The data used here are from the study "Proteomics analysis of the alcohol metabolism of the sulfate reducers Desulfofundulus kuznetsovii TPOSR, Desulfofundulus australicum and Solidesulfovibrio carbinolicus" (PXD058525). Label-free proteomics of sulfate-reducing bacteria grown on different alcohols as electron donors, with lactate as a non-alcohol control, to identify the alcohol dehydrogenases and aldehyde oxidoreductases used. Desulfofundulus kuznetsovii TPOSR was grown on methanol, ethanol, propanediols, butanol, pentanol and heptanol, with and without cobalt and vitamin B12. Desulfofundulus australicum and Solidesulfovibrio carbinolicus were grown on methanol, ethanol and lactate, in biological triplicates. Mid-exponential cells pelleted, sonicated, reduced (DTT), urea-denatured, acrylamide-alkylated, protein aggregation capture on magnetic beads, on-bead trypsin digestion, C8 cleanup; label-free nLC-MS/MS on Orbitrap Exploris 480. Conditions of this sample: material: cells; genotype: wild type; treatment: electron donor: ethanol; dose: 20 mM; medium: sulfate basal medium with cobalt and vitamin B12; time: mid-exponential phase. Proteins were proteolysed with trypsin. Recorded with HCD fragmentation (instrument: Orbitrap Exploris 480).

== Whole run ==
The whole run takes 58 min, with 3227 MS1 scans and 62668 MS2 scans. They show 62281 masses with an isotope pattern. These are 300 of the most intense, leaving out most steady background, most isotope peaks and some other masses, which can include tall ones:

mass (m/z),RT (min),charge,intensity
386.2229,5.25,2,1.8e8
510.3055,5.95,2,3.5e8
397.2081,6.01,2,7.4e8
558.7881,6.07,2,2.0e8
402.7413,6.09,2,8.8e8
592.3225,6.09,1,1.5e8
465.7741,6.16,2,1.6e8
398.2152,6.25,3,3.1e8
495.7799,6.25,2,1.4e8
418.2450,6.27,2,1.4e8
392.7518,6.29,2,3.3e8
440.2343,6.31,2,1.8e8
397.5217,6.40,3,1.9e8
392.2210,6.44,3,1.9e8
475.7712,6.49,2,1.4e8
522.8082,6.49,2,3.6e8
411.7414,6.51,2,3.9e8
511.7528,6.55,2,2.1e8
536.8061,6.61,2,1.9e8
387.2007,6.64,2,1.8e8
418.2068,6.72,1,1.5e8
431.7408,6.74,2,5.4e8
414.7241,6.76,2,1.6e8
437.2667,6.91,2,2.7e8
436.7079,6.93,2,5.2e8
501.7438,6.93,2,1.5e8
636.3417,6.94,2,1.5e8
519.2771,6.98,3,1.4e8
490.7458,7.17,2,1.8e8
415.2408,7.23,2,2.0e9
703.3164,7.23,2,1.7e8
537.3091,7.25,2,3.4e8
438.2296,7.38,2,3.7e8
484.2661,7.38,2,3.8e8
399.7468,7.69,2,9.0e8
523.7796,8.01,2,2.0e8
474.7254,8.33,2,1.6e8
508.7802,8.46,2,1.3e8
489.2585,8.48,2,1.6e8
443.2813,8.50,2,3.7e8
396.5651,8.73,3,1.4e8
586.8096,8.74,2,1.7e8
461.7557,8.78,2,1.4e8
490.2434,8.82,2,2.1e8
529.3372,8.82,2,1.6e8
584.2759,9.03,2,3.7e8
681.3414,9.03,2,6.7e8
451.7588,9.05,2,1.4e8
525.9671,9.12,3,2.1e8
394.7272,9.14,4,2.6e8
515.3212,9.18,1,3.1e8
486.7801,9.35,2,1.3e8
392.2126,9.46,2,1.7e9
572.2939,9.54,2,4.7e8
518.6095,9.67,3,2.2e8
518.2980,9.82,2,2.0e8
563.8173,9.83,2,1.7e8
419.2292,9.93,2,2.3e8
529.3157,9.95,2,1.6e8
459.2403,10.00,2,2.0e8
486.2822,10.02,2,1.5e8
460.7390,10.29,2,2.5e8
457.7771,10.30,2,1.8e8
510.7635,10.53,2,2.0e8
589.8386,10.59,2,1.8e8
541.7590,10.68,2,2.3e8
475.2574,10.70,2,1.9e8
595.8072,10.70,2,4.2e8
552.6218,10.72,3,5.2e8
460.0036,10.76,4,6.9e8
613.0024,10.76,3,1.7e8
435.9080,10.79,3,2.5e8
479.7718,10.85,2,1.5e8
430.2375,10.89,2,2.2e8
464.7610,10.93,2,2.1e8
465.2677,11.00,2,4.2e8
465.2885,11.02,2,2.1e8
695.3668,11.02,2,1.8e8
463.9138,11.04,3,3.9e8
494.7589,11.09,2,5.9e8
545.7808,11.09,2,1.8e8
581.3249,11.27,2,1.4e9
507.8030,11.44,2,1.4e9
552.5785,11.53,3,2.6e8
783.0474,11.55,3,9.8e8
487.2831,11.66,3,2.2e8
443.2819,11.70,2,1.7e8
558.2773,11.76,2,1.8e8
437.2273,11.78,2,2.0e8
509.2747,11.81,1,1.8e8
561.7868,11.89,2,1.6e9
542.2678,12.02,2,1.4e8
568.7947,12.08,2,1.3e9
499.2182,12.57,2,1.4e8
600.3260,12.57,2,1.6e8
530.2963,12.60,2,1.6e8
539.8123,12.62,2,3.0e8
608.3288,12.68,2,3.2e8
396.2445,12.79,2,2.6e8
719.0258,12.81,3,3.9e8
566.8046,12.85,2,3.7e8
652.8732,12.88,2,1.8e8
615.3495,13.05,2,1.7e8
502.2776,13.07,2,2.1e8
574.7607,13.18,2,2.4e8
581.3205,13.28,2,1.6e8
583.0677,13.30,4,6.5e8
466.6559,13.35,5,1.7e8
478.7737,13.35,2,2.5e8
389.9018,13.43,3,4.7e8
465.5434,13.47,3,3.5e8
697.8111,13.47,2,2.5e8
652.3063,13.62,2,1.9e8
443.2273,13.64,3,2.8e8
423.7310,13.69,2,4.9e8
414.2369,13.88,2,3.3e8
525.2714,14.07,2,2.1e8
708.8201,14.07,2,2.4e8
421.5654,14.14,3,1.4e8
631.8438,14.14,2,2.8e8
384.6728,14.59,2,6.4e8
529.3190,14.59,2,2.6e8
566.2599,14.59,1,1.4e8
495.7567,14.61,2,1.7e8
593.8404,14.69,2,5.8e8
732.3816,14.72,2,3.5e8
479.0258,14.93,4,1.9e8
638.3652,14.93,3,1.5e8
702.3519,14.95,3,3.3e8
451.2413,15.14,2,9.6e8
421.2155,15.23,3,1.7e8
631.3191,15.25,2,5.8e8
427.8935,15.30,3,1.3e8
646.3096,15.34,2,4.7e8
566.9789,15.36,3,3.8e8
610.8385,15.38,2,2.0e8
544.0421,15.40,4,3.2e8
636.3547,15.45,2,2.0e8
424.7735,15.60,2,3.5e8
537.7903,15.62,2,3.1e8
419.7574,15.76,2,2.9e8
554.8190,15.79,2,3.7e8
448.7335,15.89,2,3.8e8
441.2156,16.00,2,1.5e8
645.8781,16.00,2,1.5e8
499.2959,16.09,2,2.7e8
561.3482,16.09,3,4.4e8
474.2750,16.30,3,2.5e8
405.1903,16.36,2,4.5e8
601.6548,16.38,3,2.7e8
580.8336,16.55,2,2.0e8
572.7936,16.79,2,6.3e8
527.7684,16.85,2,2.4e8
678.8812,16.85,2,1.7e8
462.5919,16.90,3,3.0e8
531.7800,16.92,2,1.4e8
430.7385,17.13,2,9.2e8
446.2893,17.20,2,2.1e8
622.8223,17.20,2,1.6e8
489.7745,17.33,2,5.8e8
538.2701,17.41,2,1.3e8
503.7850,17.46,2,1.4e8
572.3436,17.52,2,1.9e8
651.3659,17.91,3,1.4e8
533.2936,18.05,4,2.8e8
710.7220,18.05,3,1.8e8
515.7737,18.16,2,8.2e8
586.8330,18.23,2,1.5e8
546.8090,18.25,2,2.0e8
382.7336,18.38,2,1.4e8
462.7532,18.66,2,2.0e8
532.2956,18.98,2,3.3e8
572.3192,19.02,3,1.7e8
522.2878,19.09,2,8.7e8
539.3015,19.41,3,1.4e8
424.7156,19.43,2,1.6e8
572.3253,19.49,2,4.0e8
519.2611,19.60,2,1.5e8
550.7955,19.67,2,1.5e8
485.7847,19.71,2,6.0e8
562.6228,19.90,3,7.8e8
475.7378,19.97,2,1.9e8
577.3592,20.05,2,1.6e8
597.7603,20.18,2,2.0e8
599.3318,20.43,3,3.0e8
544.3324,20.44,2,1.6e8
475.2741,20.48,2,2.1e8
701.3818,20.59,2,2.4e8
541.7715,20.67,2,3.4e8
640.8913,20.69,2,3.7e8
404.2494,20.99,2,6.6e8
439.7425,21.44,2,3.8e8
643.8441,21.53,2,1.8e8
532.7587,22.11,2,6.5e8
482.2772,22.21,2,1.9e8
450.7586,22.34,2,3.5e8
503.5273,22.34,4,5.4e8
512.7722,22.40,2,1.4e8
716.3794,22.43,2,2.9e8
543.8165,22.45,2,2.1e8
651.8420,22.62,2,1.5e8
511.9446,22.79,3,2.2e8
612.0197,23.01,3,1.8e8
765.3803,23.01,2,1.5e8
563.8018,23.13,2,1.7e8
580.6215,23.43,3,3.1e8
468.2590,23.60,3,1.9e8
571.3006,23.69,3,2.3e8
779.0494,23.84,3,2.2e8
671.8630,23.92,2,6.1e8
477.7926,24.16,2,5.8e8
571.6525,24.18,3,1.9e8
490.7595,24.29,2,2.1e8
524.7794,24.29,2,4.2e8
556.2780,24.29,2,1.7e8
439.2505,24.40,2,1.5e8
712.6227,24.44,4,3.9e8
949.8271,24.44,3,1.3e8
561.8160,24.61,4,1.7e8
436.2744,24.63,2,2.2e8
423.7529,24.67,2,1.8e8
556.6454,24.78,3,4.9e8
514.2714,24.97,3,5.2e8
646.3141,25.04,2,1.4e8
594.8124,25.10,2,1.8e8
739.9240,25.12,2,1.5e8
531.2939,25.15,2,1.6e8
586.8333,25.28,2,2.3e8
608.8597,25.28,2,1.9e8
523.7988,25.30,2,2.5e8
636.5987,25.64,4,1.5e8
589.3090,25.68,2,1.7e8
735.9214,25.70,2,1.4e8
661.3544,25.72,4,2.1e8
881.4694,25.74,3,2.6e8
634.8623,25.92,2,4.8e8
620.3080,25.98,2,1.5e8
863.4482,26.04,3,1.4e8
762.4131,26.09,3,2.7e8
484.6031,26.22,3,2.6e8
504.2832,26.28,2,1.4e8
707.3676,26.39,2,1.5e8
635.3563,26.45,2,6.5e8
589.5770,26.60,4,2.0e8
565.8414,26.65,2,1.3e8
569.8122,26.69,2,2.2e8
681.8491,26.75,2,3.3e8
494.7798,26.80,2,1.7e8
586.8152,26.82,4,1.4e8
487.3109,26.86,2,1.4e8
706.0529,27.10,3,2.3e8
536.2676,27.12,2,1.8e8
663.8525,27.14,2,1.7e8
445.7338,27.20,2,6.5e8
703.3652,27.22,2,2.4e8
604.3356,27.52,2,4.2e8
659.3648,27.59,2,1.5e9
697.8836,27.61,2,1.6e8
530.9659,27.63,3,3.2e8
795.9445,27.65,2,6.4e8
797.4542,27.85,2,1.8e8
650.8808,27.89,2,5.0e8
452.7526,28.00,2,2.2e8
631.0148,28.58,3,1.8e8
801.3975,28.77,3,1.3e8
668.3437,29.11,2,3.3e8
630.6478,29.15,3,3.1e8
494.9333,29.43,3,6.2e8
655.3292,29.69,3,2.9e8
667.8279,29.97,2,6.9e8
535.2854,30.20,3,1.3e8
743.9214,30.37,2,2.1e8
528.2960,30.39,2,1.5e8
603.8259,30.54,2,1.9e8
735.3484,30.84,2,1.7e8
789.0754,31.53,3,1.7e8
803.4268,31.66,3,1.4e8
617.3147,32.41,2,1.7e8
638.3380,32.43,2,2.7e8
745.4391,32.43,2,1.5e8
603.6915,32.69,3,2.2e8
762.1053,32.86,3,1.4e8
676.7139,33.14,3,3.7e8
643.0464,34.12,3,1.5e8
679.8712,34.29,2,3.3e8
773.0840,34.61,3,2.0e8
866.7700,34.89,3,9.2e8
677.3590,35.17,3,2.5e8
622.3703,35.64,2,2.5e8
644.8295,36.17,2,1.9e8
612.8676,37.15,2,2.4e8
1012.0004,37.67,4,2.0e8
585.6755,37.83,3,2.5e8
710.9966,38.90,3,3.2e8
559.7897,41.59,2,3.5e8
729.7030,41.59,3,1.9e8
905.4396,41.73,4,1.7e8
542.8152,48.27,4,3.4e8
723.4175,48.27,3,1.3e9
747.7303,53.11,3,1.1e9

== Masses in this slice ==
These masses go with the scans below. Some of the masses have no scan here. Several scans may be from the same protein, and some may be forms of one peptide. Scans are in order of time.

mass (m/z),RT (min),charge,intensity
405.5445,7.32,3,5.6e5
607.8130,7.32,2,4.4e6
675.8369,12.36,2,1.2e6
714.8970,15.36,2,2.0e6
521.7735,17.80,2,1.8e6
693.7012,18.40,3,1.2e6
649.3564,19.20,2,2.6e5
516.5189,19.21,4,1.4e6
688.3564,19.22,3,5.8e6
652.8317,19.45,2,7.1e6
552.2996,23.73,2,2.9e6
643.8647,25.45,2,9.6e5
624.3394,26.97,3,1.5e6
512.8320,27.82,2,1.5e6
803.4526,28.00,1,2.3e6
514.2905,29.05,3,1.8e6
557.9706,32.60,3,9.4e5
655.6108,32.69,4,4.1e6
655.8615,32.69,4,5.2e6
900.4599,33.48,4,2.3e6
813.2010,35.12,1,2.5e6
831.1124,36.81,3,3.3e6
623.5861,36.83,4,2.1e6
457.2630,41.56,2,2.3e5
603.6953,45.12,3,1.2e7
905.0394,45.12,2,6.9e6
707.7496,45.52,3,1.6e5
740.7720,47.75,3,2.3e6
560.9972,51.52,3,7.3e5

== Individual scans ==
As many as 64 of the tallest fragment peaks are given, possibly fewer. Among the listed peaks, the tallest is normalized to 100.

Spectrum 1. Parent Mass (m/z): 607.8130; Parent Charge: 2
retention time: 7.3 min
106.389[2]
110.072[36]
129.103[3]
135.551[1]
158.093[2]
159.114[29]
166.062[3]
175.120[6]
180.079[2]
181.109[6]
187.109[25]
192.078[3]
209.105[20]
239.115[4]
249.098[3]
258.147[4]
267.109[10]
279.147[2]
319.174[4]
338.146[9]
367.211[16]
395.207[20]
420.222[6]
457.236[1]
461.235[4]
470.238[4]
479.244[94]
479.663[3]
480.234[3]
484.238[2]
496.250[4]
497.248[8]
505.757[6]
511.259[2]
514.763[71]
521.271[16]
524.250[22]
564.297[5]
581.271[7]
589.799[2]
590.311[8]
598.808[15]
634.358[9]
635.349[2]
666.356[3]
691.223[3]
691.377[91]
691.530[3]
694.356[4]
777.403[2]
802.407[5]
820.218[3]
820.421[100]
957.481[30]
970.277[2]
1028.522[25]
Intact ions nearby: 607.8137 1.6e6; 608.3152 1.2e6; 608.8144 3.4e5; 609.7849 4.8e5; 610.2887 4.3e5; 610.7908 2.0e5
Proposed peptide: SVAHEGLTTGSR 99%
Peak annotations: 820.421 -> y8; 479.244 -> y9++; 691.377 -> y7; 514.763 -> y10++; 110.072 -> imm. H; 957.481 -> y9; 159.114 -> a2; 1028.522 -> y10; 187.109 -> b2; 524.250 -> b5; 395.207 -> b4; 209.105 -> internal AH; 521.271 -> y5; 367.211 -> a4; 598.808 -> precursor-H2O++; 267.109 -> internal HE; 634.358 -> y6; 338.146 -> internal AHE; 581.271 -> b6; 181.109 -> internal AH-CO; 420.222 -> y4; 175.120 -> y1; 505.757 -> y10-H2O++; 564.297 -> y11++; 802.407 -> y8-H2O; 694.356 -> b7; 319.174 -> y3; 496.250 -> a5; 258.147 -> b3; 239.115 -> internal HE-CO; 470.238 -> y9-H2O++; 666.356 -> a7; 249.098 -> internal HE-H2O; 158.093 -> y1-NH3

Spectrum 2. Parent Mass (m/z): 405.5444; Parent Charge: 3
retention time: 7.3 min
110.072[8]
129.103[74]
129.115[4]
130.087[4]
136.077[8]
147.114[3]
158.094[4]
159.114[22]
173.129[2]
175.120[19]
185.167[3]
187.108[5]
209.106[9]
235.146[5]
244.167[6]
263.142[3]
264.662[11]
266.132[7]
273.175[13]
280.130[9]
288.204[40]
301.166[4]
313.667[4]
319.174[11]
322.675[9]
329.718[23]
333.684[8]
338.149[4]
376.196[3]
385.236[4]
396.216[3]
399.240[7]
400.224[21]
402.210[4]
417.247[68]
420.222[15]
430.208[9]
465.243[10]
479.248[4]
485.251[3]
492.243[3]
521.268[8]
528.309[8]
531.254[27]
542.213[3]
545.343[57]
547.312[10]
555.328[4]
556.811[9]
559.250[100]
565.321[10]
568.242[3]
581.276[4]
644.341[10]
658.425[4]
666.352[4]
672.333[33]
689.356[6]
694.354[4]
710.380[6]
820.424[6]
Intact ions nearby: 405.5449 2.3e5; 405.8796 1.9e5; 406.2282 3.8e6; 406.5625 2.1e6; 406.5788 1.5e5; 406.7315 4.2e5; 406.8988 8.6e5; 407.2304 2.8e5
Same neutral mass as scan 1, in a different charge state and at about the same time. The peaks in common include that scan's b6, b7, y1, y3, y4, y5, y8 and y9++.
Proposed peptide: SVAHEGLTTGSR 90%
Peak annotations: 159.114 -> a2; 175.120 -> y1; 420.222 -> y4; 319.174 -> y3; 521.268 -> y5; 110.072 -> imm. H; 820.424 -> y8; 187.108 -> b2; 402.210 -> y4-H2O; 581.276 -> b6; 129.115 -> imm. R; 694.354 -> b7; 158.094 -> y1-NH3; 479.248 -> y9++; 301.166 -> y3-H2O
Looks chimeric with: SGREEIKEIR (3+, m/z 406.23): 288.204 -> y2; 417.247 -> y3; 430.208 -> b4; 545.343 -> y4; 559.250 -> b5; 658.425 -> y5; 672.333 -> b6

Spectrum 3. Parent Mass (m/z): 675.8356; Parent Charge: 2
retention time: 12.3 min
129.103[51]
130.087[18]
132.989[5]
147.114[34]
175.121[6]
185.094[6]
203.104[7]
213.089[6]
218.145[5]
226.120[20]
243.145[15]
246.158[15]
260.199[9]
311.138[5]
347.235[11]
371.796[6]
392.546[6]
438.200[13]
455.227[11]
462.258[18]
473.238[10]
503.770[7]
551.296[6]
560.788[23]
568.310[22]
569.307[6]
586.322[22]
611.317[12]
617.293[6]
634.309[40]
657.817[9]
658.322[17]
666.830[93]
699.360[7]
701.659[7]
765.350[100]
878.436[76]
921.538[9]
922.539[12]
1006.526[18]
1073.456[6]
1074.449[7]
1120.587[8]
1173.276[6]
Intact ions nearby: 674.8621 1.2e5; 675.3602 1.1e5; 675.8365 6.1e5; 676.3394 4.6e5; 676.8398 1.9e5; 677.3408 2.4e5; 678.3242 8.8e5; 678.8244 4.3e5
Proposed peptide: ETNKIMGDDSIK 99%
Peak annotations: 765.350 -> y7; 666.830 -> precursor-H2O++; 878.436 -> y8; 129.103 -> y1-H2O; 634.309 -> y6; 147.114 -> y1; 560.788 -> y10++; 586.322 -> b5; 568.310 -> b5-H2O; 1006.526 -> y9; 462.258 -> y4; 130.087 -> y1-NH3; 243.145 -> internal NK; 611.317 -> y11++; 347.235 -> y3; 455.227 -> b4-H2O; 473.238 -> b4; 260.199 -> y2; 1120.587 -> y10; 699.360 -> b6-H2O; 503.770 -> y9++; 203.104 -> a2; 1074.449 -> b10-NH3; 213.089 -> b2-H2O; 1073.456 -> b10-H2O

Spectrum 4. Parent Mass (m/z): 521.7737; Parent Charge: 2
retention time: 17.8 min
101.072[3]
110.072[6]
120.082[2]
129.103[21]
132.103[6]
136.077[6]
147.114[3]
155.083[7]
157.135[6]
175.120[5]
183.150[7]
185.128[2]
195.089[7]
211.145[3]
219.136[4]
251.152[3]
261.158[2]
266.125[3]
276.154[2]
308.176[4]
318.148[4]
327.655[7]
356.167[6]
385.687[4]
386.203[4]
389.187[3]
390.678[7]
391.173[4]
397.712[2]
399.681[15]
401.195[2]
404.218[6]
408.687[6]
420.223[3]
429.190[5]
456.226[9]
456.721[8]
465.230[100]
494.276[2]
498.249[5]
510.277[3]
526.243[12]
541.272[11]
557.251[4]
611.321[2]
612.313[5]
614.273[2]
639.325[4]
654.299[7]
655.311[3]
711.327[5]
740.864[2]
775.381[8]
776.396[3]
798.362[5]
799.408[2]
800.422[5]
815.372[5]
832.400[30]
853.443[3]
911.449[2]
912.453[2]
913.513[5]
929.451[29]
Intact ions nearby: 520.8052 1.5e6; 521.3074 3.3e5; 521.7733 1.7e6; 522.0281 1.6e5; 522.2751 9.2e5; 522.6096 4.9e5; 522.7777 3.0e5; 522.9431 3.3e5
Proposed peptide: IPGYAHQGSL 99%
Peak annotations: 465.230 -> y9++; 832.400 -> y8; 929.451 -> y9; 526.243 -> internal PGYAH; 541.272 -> y5; 456.226 -> b9++; 456.721 -> y9-NH3++; 775.381 -> y7; 654.299 -> internal PGYAHQ; 183.150 -> a2; 155.083 -> internal PG; 136.077 -> imm. Y; 110.072 -> imm. H; 404.218 -> y4; 132.103 -> y1; 815.372 -> y8-NH3; 612.313 -> y6; 429.190 -> internal GYAH; 386.203 -> y4-H2O; 639.325 -> b6; 219.136 -> y2; 318.148 -> internal PGY; 211.145 -> b2; 101.072 -> imm. Q; 266.125 -> internal HQ; 389.187 -> internal PGYA; 912.453 -> b9 isotope; 911.449 -> b9; 276.154 -> y3

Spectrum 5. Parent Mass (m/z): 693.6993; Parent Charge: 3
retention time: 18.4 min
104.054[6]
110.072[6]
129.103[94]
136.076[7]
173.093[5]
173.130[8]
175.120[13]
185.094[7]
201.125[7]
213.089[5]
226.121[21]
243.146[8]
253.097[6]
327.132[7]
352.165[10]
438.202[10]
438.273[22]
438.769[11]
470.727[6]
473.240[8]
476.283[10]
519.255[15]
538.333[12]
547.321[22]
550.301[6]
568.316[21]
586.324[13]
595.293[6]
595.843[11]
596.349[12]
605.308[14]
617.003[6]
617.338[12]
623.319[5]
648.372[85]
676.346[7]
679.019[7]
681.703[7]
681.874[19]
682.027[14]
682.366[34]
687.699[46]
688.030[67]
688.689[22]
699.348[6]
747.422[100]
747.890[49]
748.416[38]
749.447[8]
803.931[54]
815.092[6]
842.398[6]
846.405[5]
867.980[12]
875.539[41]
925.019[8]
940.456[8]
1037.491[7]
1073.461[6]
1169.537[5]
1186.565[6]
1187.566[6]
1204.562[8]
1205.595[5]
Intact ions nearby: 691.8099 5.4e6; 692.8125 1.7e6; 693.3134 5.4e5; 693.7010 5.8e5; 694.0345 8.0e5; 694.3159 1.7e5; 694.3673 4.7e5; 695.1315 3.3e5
Compared with scan 3, the neutral mass is about 728.42 Da heavier. Shared peaks include scan 3's b4 and b5. Shifted by that mass, divided by the ion's charge: scan 3's y1 to 875.539 (y8 here), y9++ to 867.980 (y16++ here).
Proposed peptide: ETNKIMGDDSIKVTATTVR 99%
Peak annotations: 648.372 -> y6; 688.030 -> precursor-NH3+++; 803.931 -> y15++; 687.699 -> precursor-H2O+++; 875.539 -> y8; 547.321 -> y5; 438.273 -> y8++; 568.316 -> b5-H2O; 681.874 -> y13++; 175.120 -> y1; 586.324 -> b5; 617.338 -> y17+++ isotope; 538.333 -> y10++; 596.349 -> y11++ isotope; 867.980 -> y16++; 595.843 -> y11++; 476.283 -> y4; 243.146 -> internal NK; 1204.562 -> b11; 473.240 -> b4; 173.130 -> internal SI-CO; 327.132 -> b3-H2O; 201.125 -> internal SI; 617.003 -> y17+++; 699.348 -> b6-H2O; 1187.566 -> b11-H2O isotope; 104.054 -> imm. M; 1186.565 -> b11-H2O; 1073.461 -> b10-H2O; 173.093 -> internal TA; 213.089 -> b2-H2O

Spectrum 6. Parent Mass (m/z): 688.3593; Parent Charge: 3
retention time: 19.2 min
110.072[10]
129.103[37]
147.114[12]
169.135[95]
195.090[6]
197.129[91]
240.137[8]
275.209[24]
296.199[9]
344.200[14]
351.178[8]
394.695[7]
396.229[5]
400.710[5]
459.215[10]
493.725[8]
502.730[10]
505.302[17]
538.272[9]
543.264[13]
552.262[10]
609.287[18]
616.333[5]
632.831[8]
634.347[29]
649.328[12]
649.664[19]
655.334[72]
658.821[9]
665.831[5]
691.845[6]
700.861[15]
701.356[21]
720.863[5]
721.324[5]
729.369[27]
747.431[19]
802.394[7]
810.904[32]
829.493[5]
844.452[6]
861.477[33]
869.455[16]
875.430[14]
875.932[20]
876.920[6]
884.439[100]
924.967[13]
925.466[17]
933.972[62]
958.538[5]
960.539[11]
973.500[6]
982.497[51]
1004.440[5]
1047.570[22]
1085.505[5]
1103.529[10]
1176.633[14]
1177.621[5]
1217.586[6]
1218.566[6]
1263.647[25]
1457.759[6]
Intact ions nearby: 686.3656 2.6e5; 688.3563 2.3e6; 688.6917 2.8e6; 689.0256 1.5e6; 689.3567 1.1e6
Proposed peptide: VPVFYGHSESVNIETEKK 99%
Peak annotations: 884.439 -> y15++; 169.135 -> a2; 197.129 -> b2; 655.334 -> y17+++; 933.972 -> y16++; 982.497 -> y17++; 129.103 -> y1-H2O; 861.477 -> y7; 810.904 -> y14++; 634.347 -> y5; 729.369 -> y13++; 1263.647 -> y11; 275.209 -> y2; 1047.570 -> y9; 875.932 -> y15-NH3++; 747.431 -> y6; 505.302 -> y4; 925.466 -> y16-NH3++; 700.861 -> y12++; 875.430 -> y15-H2O++; 344.200 -> internal PVF; 1176.633 -> y10; 543.264 -> b10-H2O++; 924.967 -> y16-H2O++; 147.114 -> y1; 960.539 -> y8; 1103.529 -> b10; 110.072 -> imm. H; 552.262 -> b10++; 658.821 -> b12++; 296.199 -> b3; 802.394 -> y14-NH3++; 973.500 -> y17-H2O++; 195.090 -> internal GH; 691.845 -> y12-H2O++; 844.452 -> y7-NH3; 616.333 -> y5-H2O; 1085.505 -> b10-H2O; 720.863 -> y13-NH3++; 400.710 -> b7++

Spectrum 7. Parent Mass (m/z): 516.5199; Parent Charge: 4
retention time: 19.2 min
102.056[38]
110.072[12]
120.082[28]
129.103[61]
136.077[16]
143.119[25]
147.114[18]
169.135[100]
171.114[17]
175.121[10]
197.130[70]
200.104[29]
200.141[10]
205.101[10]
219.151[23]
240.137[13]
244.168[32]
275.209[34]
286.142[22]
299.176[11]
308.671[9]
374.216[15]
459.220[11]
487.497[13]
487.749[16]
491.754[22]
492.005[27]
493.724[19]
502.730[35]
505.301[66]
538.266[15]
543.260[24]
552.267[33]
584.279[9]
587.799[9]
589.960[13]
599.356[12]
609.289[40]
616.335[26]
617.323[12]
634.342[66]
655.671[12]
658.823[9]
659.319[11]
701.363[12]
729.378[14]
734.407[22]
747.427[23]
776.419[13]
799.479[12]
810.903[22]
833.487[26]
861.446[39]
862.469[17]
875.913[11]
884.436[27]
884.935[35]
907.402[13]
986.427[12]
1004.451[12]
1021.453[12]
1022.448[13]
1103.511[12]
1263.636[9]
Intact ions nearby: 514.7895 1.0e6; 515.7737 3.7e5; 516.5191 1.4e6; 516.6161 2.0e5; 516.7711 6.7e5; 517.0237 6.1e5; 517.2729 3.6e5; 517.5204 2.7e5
Same neutral mass as scan 6, in a different charge state and at about the same time. Recurring here: scan 6's y2, y4, y5, y6, y11, y13++, y14++ and y15++.
Proposed peptide: VPVFYGHSESVNIETEKK 99%
Peak annotations: 169.135 -> a2; 197.130 -> b2; 505.301 -> y4; 634.342 -> y5; 129.103 -> y1-H2O; 102.056 -> imm. E; 884.935 -> y15++ isotope; 275.209 -> y2; 552.267 -> b10++; 120.082 -> imm. F; 492.005 -> y17++++ isotope; 884.436 -> y15++; 616.335 -> y5-H2O; 543.260 -> b10-H2O++; 747.427 -> y6; 810.903 -> y14++; 491.754 -> y17++++; 147.114 -> y1; 136.077 -> imm. Y; 374.216 -> y6++; 729.378 -> y13++; 589.960 -> y15+++; 110.072 -> imm. H; 617.323 -> y5-NH3; 1103.511 -> b10; 659.319 -> b12++ isotope; 875.913 -> y15-NH3++; 658.823 -> b12++; 1263.636 -> y11; 308.671 -> y5-H2O++

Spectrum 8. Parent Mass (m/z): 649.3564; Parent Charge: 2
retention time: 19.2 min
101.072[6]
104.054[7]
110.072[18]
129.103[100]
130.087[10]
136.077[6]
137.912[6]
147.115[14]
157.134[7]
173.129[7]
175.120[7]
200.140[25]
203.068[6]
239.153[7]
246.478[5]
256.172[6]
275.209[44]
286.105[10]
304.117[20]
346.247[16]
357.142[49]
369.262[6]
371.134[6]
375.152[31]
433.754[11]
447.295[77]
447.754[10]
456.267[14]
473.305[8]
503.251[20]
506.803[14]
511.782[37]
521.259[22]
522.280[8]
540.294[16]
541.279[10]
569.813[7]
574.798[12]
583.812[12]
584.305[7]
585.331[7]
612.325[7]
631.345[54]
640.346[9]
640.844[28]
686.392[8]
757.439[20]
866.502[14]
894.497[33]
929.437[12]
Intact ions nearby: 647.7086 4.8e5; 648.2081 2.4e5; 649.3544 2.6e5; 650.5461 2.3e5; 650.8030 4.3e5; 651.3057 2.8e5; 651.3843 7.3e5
Compared with scan 4, this peptide measures about 255.17 Da heavier. The peaks in common include scan 4's y5 and y9. Moved by the same mass, divided by the ion's charge: scan 4's b6 to 894.497 (b8 here), b9++ to 583.812 (b11++ here).
Proposed peptide: VRIPGYAHQGSL 90%
Peak annotations: 511.782 -> b9++; 894.497 -> b8; 640.844 -> precursor-NH3++; 757.439 -> b7; 110.072 -> imm. H; 540.294 -> b10++; 866.502 -> a8; 574.798 -> b11-H2O++; 929.437 -> y9; 583.812 -> b11++; 541.279 -> y5; 447.754 -> b8++; 640.346 -> precursor-H2O++; 686.392 -> b6; 239.153 -> b2-NH3; 101.072 -> imm. Q; 369.262 -> b3; 136.077 -> imm. Y; 256.172 -> b2

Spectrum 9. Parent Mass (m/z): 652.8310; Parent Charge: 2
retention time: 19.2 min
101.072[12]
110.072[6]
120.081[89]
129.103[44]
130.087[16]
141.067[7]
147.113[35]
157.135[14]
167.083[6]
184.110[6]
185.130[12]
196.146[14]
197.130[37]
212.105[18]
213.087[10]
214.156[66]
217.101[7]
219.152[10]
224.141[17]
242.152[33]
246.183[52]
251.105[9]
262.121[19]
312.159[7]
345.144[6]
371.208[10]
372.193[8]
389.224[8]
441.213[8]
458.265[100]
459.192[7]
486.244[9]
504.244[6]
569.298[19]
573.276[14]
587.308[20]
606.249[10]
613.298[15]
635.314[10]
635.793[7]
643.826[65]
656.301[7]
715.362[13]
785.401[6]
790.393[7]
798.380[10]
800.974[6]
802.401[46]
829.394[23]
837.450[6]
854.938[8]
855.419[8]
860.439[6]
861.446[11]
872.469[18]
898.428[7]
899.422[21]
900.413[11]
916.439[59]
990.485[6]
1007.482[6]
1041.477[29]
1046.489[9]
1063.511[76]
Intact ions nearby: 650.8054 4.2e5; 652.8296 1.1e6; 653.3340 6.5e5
Proposed peptide: QLFNSQEPDVK 99%
Peak annotations: 458.265 -> y4; 120.081 -> imm. F; 1063.511 -> y9; 214.156 -> a2; 643.826 -> precursor-H2O++; 916.439 -> y8; 246.183 -> y2; 802.401 -> y7; 129.103 -> y1-H2O; 147.113 -> y1; 242.152 -> b2; 1041.477 -> b9-H2O; 829.394 -> b7-H2O; 899.422 -> y8-NH3; 587.308 -> y5; 262.121 -> internal FN; 569.298 -> y5-H2O; 224.141 -> b2-H2O; 130.087 -> y1-NH3; 573.276 -> b5-NH3; 715.362 -> y6; 101.072 -> a1; 213.087 -> internal PD; 371.208 -> b3-H2O; 1046.489 -> y9-NH3; 389.224 -> b3; 372.193 -> b3-NH3; 312.159 -> internal PDV; 898.428 -> y8-H2O; 345.144 -> internal SQE

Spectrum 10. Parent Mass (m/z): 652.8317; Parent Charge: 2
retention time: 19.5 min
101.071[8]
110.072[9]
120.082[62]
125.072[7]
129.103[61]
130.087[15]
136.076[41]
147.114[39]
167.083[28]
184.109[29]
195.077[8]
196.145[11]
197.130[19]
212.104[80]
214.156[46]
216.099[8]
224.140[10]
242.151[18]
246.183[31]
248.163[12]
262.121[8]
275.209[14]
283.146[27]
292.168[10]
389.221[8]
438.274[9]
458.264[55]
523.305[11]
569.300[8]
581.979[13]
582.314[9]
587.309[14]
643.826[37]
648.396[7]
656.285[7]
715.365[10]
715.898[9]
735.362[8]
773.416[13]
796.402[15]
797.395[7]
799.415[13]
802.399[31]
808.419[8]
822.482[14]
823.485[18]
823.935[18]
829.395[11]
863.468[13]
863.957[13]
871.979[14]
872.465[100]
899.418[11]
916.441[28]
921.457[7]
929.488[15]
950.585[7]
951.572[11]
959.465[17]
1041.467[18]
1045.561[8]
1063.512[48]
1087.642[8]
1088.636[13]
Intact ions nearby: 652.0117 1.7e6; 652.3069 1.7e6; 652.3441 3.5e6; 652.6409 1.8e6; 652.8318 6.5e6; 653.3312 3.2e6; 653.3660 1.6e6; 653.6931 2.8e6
Same precursor as scan 9 and at about the same time. Recurring here: scan 9's y1, y2, y4, y5, y6, y7, y8 and y9.
Proposed peptide: QLFNSQEPDVK 99%
Peak annotations: 120.082 -> imm. F; 129.103 -> y1-H2O; 458.264 -> y4; 1063.512 -> y9; 214.156 -> a2; 147.114 -> y1; 643.826 -> precursor-H2O++; 246.183 -> y2; 802.399 -> y7; 916.441 -> y8; 1041.467 -> b9-H2O; 242.151 -> b2; 130.087 -> y1-NH3; 587.309 -> y5; 899.418 -> y8-NH3; 829.395 -> b7-H2O; 715.365 -> y6; 224.140 -> b2-H2O; 101.071 -> a1; 569.300 -> y5-H2O; 389.221 -> b3

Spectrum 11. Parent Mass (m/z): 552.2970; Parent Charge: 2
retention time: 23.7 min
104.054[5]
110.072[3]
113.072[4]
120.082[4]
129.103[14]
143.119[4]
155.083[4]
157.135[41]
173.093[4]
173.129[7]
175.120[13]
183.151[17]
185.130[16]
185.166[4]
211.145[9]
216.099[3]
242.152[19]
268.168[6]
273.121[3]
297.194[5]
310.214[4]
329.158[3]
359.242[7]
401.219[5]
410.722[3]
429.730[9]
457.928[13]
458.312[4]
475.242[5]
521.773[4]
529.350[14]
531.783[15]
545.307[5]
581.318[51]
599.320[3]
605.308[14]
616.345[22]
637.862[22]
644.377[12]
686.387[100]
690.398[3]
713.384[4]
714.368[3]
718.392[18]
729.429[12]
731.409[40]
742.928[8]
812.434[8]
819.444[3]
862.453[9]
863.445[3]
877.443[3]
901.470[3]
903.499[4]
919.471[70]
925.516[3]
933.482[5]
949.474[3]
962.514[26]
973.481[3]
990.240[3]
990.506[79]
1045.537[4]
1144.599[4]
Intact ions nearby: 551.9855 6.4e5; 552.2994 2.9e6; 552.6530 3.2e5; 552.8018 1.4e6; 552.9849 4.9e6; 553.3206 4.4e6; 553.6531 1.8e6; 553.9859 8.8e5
Proposed peptide: ALGMSDAVAIR 85%
Peak annotations: 919.471 -> y9; 157.135 -> a2; 731.409 -> y7; 242.152 -> b3; 185.130 -> b2; 529.350 -> y5; 175.120 -> y1; 644.377 -> y6; 862.453 -> y8; 359.242 -> y3; 104.054 -> imm. M; 458.312 -> y4; 901.470 -> y9-H2O
Looks chimeric with: IKGQGDVNIIAEQIR (3+, m/z 551.98): 545.307 -> y4; 599.320 -> b6; 616.345 -> y5; 729.429 -> y6; 812.434 -> b8; 925.516 -> b9

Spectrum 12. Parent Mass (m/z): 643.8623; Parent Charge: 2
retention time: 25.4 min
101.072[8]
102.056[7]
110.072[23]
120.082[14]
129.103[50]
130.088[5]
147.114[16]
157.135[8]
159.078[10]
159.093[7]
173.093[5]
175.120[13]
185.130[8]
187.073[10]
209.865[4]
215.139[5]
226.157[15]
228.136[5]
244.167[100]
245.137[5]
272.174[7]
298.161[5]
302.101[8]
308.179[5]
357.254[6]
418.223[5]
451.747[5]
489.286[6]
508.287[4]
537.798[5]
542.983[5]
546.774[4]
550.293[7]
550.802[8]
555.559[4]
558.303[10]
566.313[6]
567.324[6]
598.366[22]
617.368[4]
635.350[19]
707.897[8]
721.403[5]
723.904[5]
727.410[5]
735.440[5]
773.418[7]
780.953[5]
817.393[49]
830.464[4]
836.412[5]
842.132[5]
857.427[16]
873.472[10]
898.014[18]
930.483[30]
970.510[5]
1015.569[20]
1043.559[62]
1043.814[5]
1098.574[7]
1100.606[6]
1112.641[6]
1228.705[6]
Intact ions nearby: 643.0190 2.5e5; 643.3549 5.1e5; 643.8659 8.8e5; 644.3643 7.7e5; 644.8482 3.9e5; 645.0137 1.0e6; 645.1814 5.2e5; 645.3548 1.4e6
Proposed peptide: TAERFPDILPK 99%
Peak annotations: 244.167 -> y2; 1043.559 -> b9; 129.103 -> y1-H2O; 817.393 -> b7; 930.483 -> b8; 1015.569 -> a9; 635.350 -> precursor-NH3++; 147.114 -> y1; 226.157 -> y2-H2O; 120.082 -> imm. F; 102.056 -> imm. E; 357.254 -> y3; 173.093 -> b2; 130.088 -> y1-NH3

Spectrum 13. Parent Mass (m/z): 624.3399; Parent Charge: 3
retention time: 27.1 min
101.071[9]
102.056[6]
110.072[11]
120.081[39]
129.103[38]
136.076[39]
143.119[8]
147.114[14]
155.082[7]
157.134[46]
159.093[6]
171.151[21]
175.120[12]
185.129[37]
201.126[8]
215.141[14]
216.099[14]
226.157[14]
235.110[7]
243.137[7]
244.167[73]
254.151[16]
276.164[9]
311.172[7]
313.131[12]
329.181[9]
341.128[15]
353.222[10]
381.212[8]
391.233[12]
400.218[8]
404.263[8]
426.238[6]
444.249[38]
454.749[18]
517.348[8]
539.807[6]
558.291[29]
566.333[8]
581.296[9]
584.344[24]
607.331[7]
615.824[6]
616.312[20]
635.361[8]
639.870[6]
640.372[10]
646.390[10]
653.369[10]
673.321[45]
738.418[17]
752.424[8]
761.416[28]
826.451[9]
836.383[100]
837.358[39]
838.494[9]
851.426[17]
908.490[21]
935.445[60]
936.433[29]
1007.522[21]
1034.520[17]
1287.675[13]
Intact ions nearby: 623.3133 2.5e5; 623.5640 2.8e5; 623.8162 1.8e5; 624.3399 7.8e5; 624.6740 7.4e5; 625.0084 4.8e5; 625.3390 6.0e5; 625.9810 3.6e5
Proposed peptide: AILSQAPGVVVYDNPAEK 99%
Peak annotations: 836.383 -> y7; 935.445 -> y8; 157.134 -> a2; 673.321 -> y6; 136.076 -> imm. Y; 444.249 -> y4; 129.103 -> y1-H2O; 185.129 -> b2; 558.291 -> y5; 584.344 -> b6; 738.418 -> b8; 1034.520 -> y9; 254.151 -> internal PGV; 147.114 -> y1; 216.099 -> internal SQ; 1287.675 -> y12; 353.222 -> internal PGVV; 101.071 -> imm. Q; 329.181 -> y3-H2O; 400.218 -> internal LSQA; 201.126 -> internal LS; 566.333 -> b6-H2O; 155.082 -> internal PG; 102.056 -> imm. E; 426.238 -> y4-H2O

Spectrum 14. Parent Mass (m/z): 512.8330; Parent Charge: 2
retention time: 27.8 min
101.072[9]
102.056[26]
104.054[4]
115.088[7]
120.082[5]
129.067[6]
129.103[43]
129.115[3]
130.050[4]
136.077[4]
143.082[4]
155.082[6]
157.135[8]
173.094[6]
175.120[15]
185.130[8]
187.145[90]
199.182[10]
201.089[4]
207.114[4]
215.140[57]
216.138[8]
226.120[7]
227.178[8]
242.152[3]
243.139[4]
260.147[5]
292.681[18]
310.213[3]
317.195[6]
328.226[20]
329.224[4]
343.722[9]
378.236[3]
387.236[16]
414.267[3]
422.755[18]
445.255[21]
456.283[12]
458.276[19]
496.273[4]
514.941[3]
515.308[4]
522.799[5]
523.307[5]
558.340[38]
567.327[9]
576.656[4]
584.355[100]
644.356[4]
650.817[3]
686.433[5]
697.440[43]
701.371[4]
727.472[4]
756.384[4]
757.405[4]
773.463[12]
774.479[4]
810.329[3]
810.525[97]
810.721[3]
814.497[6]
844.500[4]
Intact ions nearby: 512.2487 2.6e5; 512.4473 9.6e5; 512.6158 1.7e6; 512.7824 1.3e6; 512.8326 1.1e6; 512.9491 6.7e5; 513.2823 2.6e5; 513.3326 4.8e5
Proposed peptide: TIILPQALR 98%
Peak annotations: 584.355 -> y5; 810.525 -> y7; 187.145 -> a2; 215.140 -> b2; 697.440 -> y6; 328.226 -> b3; 292.681 -> y5++; 175.120 -> y1; 199.182 -> internal II-CO; 567.327 -> y5-NH3; 101.072 -> imm. Q; 157.135 -> internal AL-CO; 185.130 -> internal AL; 227.178 -> internal II; 226.120 -> internal PQ; 310.213 -> b3-H2O; 129.115 -> imm. R

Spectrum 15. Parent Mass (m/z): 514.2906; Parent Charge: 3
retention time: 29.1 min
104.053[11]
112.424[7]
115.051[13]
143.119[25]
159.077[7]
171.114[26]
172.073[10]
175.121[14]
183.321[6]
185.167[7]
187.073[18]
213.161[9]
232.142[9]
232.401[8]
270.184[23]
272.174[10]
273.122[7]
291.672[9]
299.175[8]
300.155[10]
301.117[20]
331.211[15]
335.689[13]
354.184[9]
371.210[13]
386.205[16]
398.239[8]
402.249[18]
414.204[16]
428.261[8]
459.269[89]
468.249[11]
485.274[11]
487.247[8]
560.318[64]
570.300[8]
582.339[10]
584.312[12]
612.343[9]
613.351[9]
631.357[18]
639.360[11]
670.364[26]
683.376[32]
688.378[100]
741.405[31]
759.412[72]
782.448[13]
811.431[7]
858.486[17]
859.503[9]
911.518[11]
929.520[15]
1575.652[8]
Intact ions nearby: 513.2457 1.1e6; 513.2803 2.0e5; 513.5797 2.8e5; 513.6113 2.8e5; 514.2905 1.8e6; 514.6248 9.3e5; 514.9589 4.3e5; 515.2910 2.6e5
Proposed peptide: GGGELVVAVAGATGAVGR 99%
Peak annotations: 688.378 -> y8; 459.269 -> y5; 759.412 -> y9; 560.318 -> y6; 683.376 -> b8; 741.405 -> y9-H2O; 670.364 -> y8-H2O; 171.114 -> internal VA; 143.119 -> internal VA-CO; 270.184 -> internal VVA; 301.117 -> b4; 631.357 -> y7; 402.249 -> y4; 187.073 -> internal GE; 858.486 -> y10; 386.205 -> a5; 414.204 -> b5; 331.211 -> y3; 929.520 -> y11; 175.121 -> y1; 335.689 -> y8-H2O++; 115.051 -> b2; 371.210 -> y9-H2O++; 782.448 -> b9; 911.518 -> y11-H2O; 172.073 -> b3; 300.155 -> internal GEL; 232.142 -> y2; 613.351 -> y7-H2O; 213.161 -> internal LV; 612.343 -> b7; 299.175 -> internal AVAG; 273.122 -> a4; 159.077 -> internal TG; 185.167 -> internal LV-CO

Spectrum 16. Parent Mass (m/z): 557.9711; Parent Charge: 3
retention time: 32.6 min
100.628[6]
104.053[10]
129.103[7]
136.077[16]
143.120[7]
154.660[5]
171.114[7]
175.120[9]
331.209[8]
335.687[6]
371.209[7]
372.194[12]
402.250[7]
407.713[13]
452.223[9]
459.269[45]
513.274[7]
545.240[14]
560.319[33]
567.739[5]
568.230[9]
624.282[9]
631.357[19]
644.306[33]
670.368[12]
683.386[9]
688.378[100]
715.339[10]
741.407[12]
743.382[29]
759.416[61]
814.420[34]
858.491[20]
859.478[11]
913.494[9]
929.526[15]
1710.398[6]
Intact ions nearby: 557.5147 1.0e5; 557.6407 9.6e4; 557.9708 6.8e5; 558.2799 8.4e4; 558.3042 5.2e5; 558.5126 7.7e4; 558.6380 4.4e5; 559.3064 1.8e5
Compared with scan 15, the neutral mass is about 131.04 Da heavier. Shared peaks include scan 15's y4, y5, y6, y7, y8, y9, y10 and y11. Moved by the same mass: that scan's b5 to 545.240 (b6 here), b7 to 743.382 (b8 here), b8 to 814.420 (b9 here), b9 to 913.494 (b10 here).
Proposed peptide: MGGGELVVAVAGATGAVGR 99%
Peak annotations: 688.378 -> y8; 759.416 -> y9; 459.269 -> y5; 814.420 -> b9; 644.306 -> b7; 560.319 -> y6; 743.382 -> b8; 858.491 -> y10; 631.357 -> y7; 929.526 -> y11; 545.240 -> b6; 741.407 -> y9-H2O; 670.368 -> y8-H2O; 104.053 -> imm. M; 913.494 -> b10; 175.120 -> y1; 331.209 -> y3; 371.209 -> y9-H2O++; 171.114 -> internal VA; 402.250 -> y4; 143.120 -> internal VA-CO; 335.687 -> y8-H2O++

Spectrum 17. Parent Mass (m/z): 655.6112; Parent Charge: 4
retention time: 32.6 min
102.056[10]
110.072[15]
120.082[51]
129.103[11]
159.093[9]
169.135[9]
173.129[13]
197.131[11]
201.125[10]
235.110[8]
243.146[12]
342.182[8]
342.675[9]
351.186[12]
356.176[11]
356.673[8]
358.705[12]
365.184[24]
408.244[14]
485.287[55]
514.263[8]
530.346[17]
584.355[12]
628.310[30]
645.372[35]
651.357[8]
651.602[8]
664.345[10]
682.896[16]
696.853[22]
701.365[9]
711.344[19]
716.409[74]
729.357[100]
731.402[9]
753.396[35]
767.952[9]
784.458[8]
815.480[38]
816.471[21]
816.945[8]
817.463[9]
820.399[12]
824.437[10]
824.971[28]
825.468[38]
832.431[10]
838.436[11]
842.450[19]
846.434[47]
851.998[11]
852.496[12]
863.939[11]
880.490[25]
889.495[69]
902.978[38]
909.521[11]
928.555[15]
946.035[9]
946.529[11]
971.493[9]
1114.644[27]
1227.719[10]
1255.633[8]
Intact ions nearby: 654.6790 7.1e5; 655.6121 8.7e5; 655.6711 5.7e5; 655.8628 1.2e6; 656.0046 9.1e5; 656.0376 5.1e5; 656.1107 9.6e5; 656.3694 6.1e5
Proposed peptide: IREDNTIENGLHLWIVADNIRK 99%
Peak annotations: 729.357 -> b6; 716.409 -> y6; 889.495 -> y15++; 846.434 -> b14++; 815.480 -> y7; 825.468 -> y14++ isotope; 902.978 -> b15++; 753.396 -> b13++; 645.372 -> y5; 628.310 -> b5; 824.971 -> y14++; 1114.644 -> y9; 880.490 -> y15-H2O++; 365.184 -> b6++; 696.853 -> b12++; 816.471 -> y14-NH3++; 842.450 -> b7; 711.344 -> b6-H2O; 530.346 -> y4; 682.896 -> y11++; 928.555 -> y8; 110.072 -> imm. H; 408.244 -> y7++; 358.705 -> y6++; 129.103 -> y1-H2O; 946.529 -> y16++ isotope; 356.176 -> b6-H2O++; 824.437 -> b7-H2O; 1227.719 -> y10; 102.056 -> imm. E; 159.093 -> imm. W; 971.493 -> b8; 946.035 -> y16++; 701.365 -> a6; 767.952 -> y13++; 651.357 -> precursor-NH3++++; 514.263 -> b4; 651.602 -> precursor-NH3++++ isotope; 1255.633 -> b11; 356.673 -> b6-NH3++

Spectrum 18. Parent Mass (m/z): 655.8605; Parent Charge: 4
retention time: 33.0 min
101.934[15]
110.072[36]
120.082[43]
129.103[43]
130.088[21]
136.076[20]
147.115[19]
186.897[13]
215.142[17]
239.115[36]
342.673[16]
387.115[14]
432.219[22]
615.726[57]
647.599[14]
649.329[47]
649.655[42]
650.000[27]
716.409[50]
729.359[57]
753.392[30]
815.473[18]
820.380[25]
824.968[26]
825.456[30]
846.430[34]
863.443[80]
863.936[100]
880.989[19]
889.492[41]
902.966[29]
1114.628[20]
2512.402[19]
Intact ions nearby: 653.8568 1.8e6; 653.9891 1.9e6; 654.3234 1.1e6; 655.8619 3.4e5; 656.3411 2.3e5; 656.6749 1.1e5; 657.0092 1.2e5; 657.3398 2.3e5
Proposed peptide: IREDNTIENGLHLWIVADNIRK via the M+1 peak 90%
Peak annotations: 729.359 -> b6; 716.409 -> y6; 129.103 -> y1-H2O; 889.492 -> y15++; 110.072 -> imm. H; 846.430 -> b14++; 753.392 -> b13++; 902.966 -> b15++; 824.968 -> y14++; 130.088 -> y1-NH3; 1114.628 -> y9; 147.115 -> y1; 880.989 -> y15-NH3++; 815.473 -> y7

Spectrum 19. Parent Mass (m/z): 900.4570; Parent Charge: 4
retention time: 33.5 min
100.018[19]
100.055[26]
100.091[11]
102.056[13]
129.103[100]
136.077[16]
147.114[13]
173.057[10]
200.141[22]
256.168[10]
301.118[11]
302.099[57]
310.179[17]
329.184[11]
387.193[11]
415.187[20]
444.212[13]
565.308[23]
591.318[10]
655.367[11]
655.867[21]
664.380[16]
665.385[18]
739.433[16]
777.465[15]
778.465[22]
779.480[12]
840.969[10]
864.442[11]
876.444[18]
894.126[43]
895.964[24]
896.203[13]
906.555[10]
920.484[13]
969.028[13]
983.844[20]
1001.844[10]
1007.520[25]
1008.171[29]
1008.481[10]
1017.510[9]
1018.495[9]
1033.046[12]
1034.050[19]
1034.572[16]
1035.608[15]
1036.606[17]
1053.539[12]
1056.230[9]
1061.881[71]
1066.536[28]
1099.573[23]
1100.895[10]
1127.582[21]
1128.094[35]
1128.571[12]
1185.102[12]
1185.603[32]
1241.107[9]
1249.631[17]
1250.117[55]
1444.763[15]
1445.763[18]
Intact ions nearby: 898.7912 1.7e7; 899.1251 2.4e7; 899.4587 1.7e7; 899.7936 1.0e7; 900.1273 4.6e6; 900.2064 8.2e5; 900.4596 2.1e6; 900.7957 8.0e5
Proposed peptide: not identified

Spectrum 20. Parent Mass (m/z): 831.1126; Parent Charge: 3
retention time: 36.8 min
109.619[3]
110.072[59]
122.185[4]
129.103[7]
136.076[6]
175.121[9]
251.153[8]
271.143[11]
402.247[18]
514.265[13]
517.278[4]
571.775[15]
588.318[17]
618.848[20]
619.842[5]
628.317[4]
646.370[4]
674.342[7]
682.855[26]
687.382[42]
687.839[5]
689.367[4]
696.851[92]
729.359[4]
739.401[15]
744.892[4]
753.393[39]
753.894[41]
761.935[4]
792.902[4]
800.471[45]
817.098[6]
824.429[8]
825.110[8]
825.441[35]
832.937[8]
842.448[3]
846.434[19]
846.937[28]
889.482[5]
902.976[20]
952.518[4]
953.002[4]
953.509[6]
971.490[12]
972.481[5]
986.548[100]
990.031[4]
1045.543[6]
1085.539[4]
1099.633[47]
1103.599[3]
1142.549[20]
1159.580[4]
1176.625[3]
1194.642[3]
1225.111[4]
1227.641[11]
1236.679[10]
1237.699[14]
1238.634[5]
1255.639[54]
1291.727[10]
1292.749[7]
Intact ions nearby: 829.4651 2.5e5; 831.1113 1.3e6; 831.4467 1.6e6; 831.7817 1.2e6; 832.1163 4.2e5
Against scan 17, the neutral mass is about 128.10 Da lighter. The peaks in common include that scan's b6, b7, b8, b11, b12++, b13++, b14++ and b15++. Shifted by that mass: that scan's y4 to 402.247 (y3 here), y5 to 517.278 (y4 here), y6 to 588.318 (y5 here), y7 to 687.382 (y6 here), y8 to 800.471 (y7 here).
Proposed peptide: IREDNTIENGLHLWIVADNIR 99%
Peak annotations: 986.548 -> y8; 696.851 -> b12++; 110.072 -> imm. H; 1255.639 -> b11; 1099.633 -> y9; 800.471 -> y7; 687.382 -> y6; 753.894 -> b13++ isotope; 753.393 -> b13++; 825.441 -> y14++; 846.937 -> b14++ isotope; 902.976 -> b15++; 618.848 -> y10++; 1142.549 -> b10; 846.434 -> b14++; 402.247 -> y3; 588.318 -> y5; 571.775 -> b10++; 514.265 -> b4; 971.490 -> b8; 1227.641 -> a11; 1236.679 -> y10; 175.121 -> y1; 824.429 -> b7-H2O; 825.110 -> precursor-H2O+++; 251.153 -> internal LH; 1045.543 -> b18++; 687.839 -> b12-H2O++; 1085.539 -> b9; 744.892 -> b13-NH3++; 517.278 -> y4; 729.359 -> b6; 628.317 -> b5; 952.518 -> b16++; 842.448 -> b7

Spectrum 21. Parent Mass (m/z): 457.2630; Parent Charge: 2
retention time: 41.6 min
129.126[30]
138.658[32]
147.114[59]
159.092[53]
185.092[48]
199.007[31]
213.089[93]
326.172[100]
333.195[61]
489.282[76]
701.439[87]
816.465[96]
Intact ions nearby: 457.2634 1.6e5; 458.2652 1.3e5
Proposed peptide: PDLVGVWK 99%
Peak annotations: 326.172 -> b3; 816.465 -> y7; 213.089 -> b2; 701.439 -> y6; 489.282 -> y4; 333.195 -> y2; 147.114 -> y1; 159.092 -> imm. W; 185.092 -> a2

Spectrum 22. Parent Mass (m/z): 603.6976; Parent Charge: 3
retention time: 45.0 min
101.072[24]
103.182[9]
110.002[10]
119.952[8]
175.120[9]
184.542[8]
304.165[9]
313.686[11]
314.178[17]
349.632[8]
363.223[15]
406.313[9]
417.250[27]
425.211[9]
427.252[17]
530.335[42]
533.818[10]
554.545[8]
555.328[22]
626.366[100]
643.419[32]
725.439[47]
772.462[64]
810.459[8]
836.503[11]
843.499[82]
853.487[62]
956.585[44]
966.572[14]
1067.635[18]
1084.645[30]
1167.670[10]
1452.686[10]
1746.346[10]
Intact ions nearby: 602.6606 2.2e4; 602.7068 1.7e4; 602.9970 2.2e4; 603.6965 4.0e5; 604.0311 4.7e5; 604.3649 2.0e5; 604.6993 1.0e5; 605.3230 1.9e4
Proposed peptide: KGAALNAVQIAELLLER 99%
Peak annotations: 626.366 -> b7; 843.499 -> y7; 772.462 -> y6; 853.487 -> b9; 725.439 -> b8; 956.585 -> y8; 530.335 -> y4; 643.419 -> y5; 1084.645 -> y9; 417.250 -> y3; 101.072 -> imm. Q; 555.328 -> b6; 427.252 -> b9++; 363.223 -> b8++; 966.572 -> b10; 313.686 -> b7++; 533.818 -> y9-H2O++; 304.165 -> y2; 175.120 -> y1

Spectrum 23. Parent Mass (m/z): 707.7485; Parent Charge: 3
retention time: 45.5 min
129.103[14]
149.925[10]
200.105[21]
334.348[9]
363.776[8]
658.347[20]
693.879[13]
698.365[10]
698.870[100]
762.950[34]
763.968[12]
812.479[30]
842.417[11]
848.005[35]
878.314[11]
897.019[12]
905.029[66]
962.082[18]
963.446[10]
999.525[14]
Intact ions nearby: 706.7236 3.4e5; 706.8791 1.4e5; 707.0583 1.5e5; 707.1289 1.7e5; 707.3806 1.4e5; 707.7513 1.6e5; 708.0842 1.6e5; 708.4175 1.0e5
Proposed peptide: GAALNAVQIAELLLERGQVR 90%
Peak annotations: 905.029 -> y16++; 848.005 -> y15++; 762.950 -> y13++; 812.479 -> y14++; 200.105 -> b3

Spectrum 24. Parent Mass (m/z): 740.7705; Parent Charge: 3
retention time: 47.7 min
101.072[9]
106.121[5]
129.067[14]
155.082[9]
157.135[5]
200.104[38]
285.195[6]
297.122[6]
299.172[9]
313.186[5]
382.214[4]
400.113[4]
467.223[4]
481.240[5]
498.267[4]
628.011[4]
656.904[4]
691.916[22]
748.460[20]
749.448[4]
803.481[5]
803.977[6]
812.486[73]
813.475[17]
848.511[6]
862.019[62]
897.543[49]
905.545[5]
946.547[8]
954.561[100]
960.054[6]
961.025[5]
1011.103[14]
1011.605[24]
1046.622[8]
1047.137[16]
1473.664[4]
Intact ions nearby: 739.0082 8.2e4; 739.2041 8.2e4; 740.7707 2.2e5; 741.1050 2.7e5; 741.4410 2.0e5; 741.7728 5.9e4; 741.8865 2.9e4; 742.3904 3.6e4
Against scan 23, this peptide measures about 99.07 Da heavier. The peaks in common include scan 23's b3. Shifted by that mass, divided by the ion's charge: that scan's y13++ to 812.486 (y14++ here), y14++ to 862.019 (y15++ here), y15++ to 897.543 (y16++ here), y16++ to 954.561 (y17++ here).
Proposed peptide: GAALNAVQIAELLLERGQVRV 90%
Peak annotations: 954.561 -> y17++; 812.486 -> y14++; 862.019 -> y15++; 897.543 -> y16++; 200.104 -> b3; 1011.605 -> y18++ isotope; 691.916 -> y12++; 748.460 -> y13++; 129.067 -> b2; 1011.103 -> y18++; 101.072 -> a2; 299.172 -> internal ALN; 1046.622 -> y19++; 285.195 -> a4; 803.977 -> y14-NH3++; 481.240 -> b6-NH3; 803.481 -> y14-H2O++; 313.186 -> b4; 498.267 -> b6

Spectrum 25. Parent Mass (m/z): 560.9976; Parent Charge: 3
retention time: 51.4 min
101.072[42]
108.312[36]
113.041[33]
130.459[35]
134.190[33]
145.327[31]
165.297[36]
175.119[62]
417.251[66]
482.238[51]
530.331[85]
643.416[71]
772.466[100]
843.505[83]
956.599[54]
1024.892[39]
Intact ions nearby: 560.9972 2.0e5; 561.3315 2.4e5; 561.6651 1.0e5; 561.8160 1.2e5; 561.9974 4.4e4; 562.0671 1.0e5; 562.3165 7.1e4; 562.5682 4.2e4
Against scan 22, the neutral mass is about 128.10 Da lighter. Recurring here: that scan's y1, y3, y4, y5, y6, y7 and y8.
Proposed peptide: GAALNAVQIAELLLER 90%
Peak annotations: 772.466 -> y6; 530.331 -> y4; 843.505 -> y7; 643.416 -> y5; 417.251 -> y3; 175.119 -> y1; 956.599 -> y8; 101.072 -> a2

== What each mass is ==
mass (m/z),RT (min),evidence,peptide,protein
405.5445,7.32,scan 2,SVAHEGLTTGSR,Lipocalin-like domain-containing protein (A0A4P6HQ33)
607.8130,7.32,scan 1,SVAHEGLTTGSR,Lipocalin-like domain-containing protein (A0A4P6HQ33)
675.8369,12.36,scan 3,ETNKIMGDDSIK,asd
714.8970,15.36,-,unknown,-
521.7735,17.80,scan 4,IPGYAHQGSL,Amino acid ABC transporter permease (A0A4P6HLV8)
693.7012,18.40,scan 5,ETNKIMGDDSIKVTATTVR,asd
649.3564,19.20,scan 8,VRIPGYAHQGSL,Amino acid ABC transporter permease (A0A4P6HLV8)
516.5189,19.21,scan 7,VPVFYGHSESVNIETEKK,asd
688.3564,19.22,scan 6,VPVFYGHSESVNIETEKK,asd
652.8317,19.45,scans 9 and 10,QLFNSQEPDVK,asd
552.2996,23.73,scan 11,ALGMSDAVAIR,Amino acid ABC transporter permease (A0A4P6HLV8)
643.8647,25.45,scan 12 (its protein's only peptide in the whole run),TAERFPDILPK,Crp/Fnr family transcriptional regulator (A0A4P6HFH2) (rests on one peptide)
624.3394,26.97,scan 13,AILSQAPGVVVYDNPAEK,asd
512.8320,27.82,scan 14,TIILPQALR,Amino acid ABC transporter permease (A0A4P6HLV8)
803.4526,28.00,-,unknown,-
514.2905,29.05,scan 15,GGGELVVAVAGATGAVGR,asd
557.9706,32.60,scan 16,MGGGELVVAVAGATGAVGR,asd
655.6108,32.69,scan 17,IREDNTIENGLHLWIVADNIRK,asd
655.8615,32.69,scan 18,IREDNTIENGLHLWIVADNIRK via the M+1 peak,asd
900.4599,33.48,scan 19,unknown,-
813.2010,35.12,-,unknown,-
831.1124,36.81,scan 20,IREDNTIENGLHLWIVADNIR,asd
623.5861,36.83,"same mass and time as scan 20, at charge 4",IREDNTIENGLHLWIVADNIR,asd
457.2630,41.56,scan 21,PDLVGVWK,Lipocalin-like domain-containing protein (A0A4P6HQ33)
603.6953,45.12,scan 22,KGAALNAVQIAELLLER,asd
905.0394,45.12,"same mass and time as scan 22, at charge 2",KGAALNAVQIAELLLER,asd
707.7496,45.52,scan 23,GAALNAVQIAELLLERGQVR,asd
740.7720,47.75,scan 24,GAALNAVQIAELLLERGQVRV,asd
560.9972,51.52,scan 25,GAALNAVQIAELLLER,asd

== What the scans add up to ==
- Scans 1, 2 and 21: 2 peptides of Lipocalin-like domain-containing protein (C3Y92_17265, A0A4P6HQ33, Solidesulfovibrio carbinolicus). These scans cover residues 29-48 of its 143 residues.
- Scans 3, 5, 6, 7, 9, 10, 13, 15, 16, 17, 18, 20, 22, 23, 24 and 25: 13 peptides of Aspartate-semialdehyde dehydrogenase (asd, A0A4P6HNH1, Solidesulfovibrio carbinolicus). These scans cover residues 1-19, 177-187, 219-255, 263-280 and 299-341 of its 341 residues.
- Scans 4, 8, 11 and 14: 4 peptides of Amino acid ABC transporter permease (C3Y92_06650, A0A4P6HLV8, Solidesulfovibrio carbinolicus). These scans cover residues 136-155 and 226-237 of its 237 residues.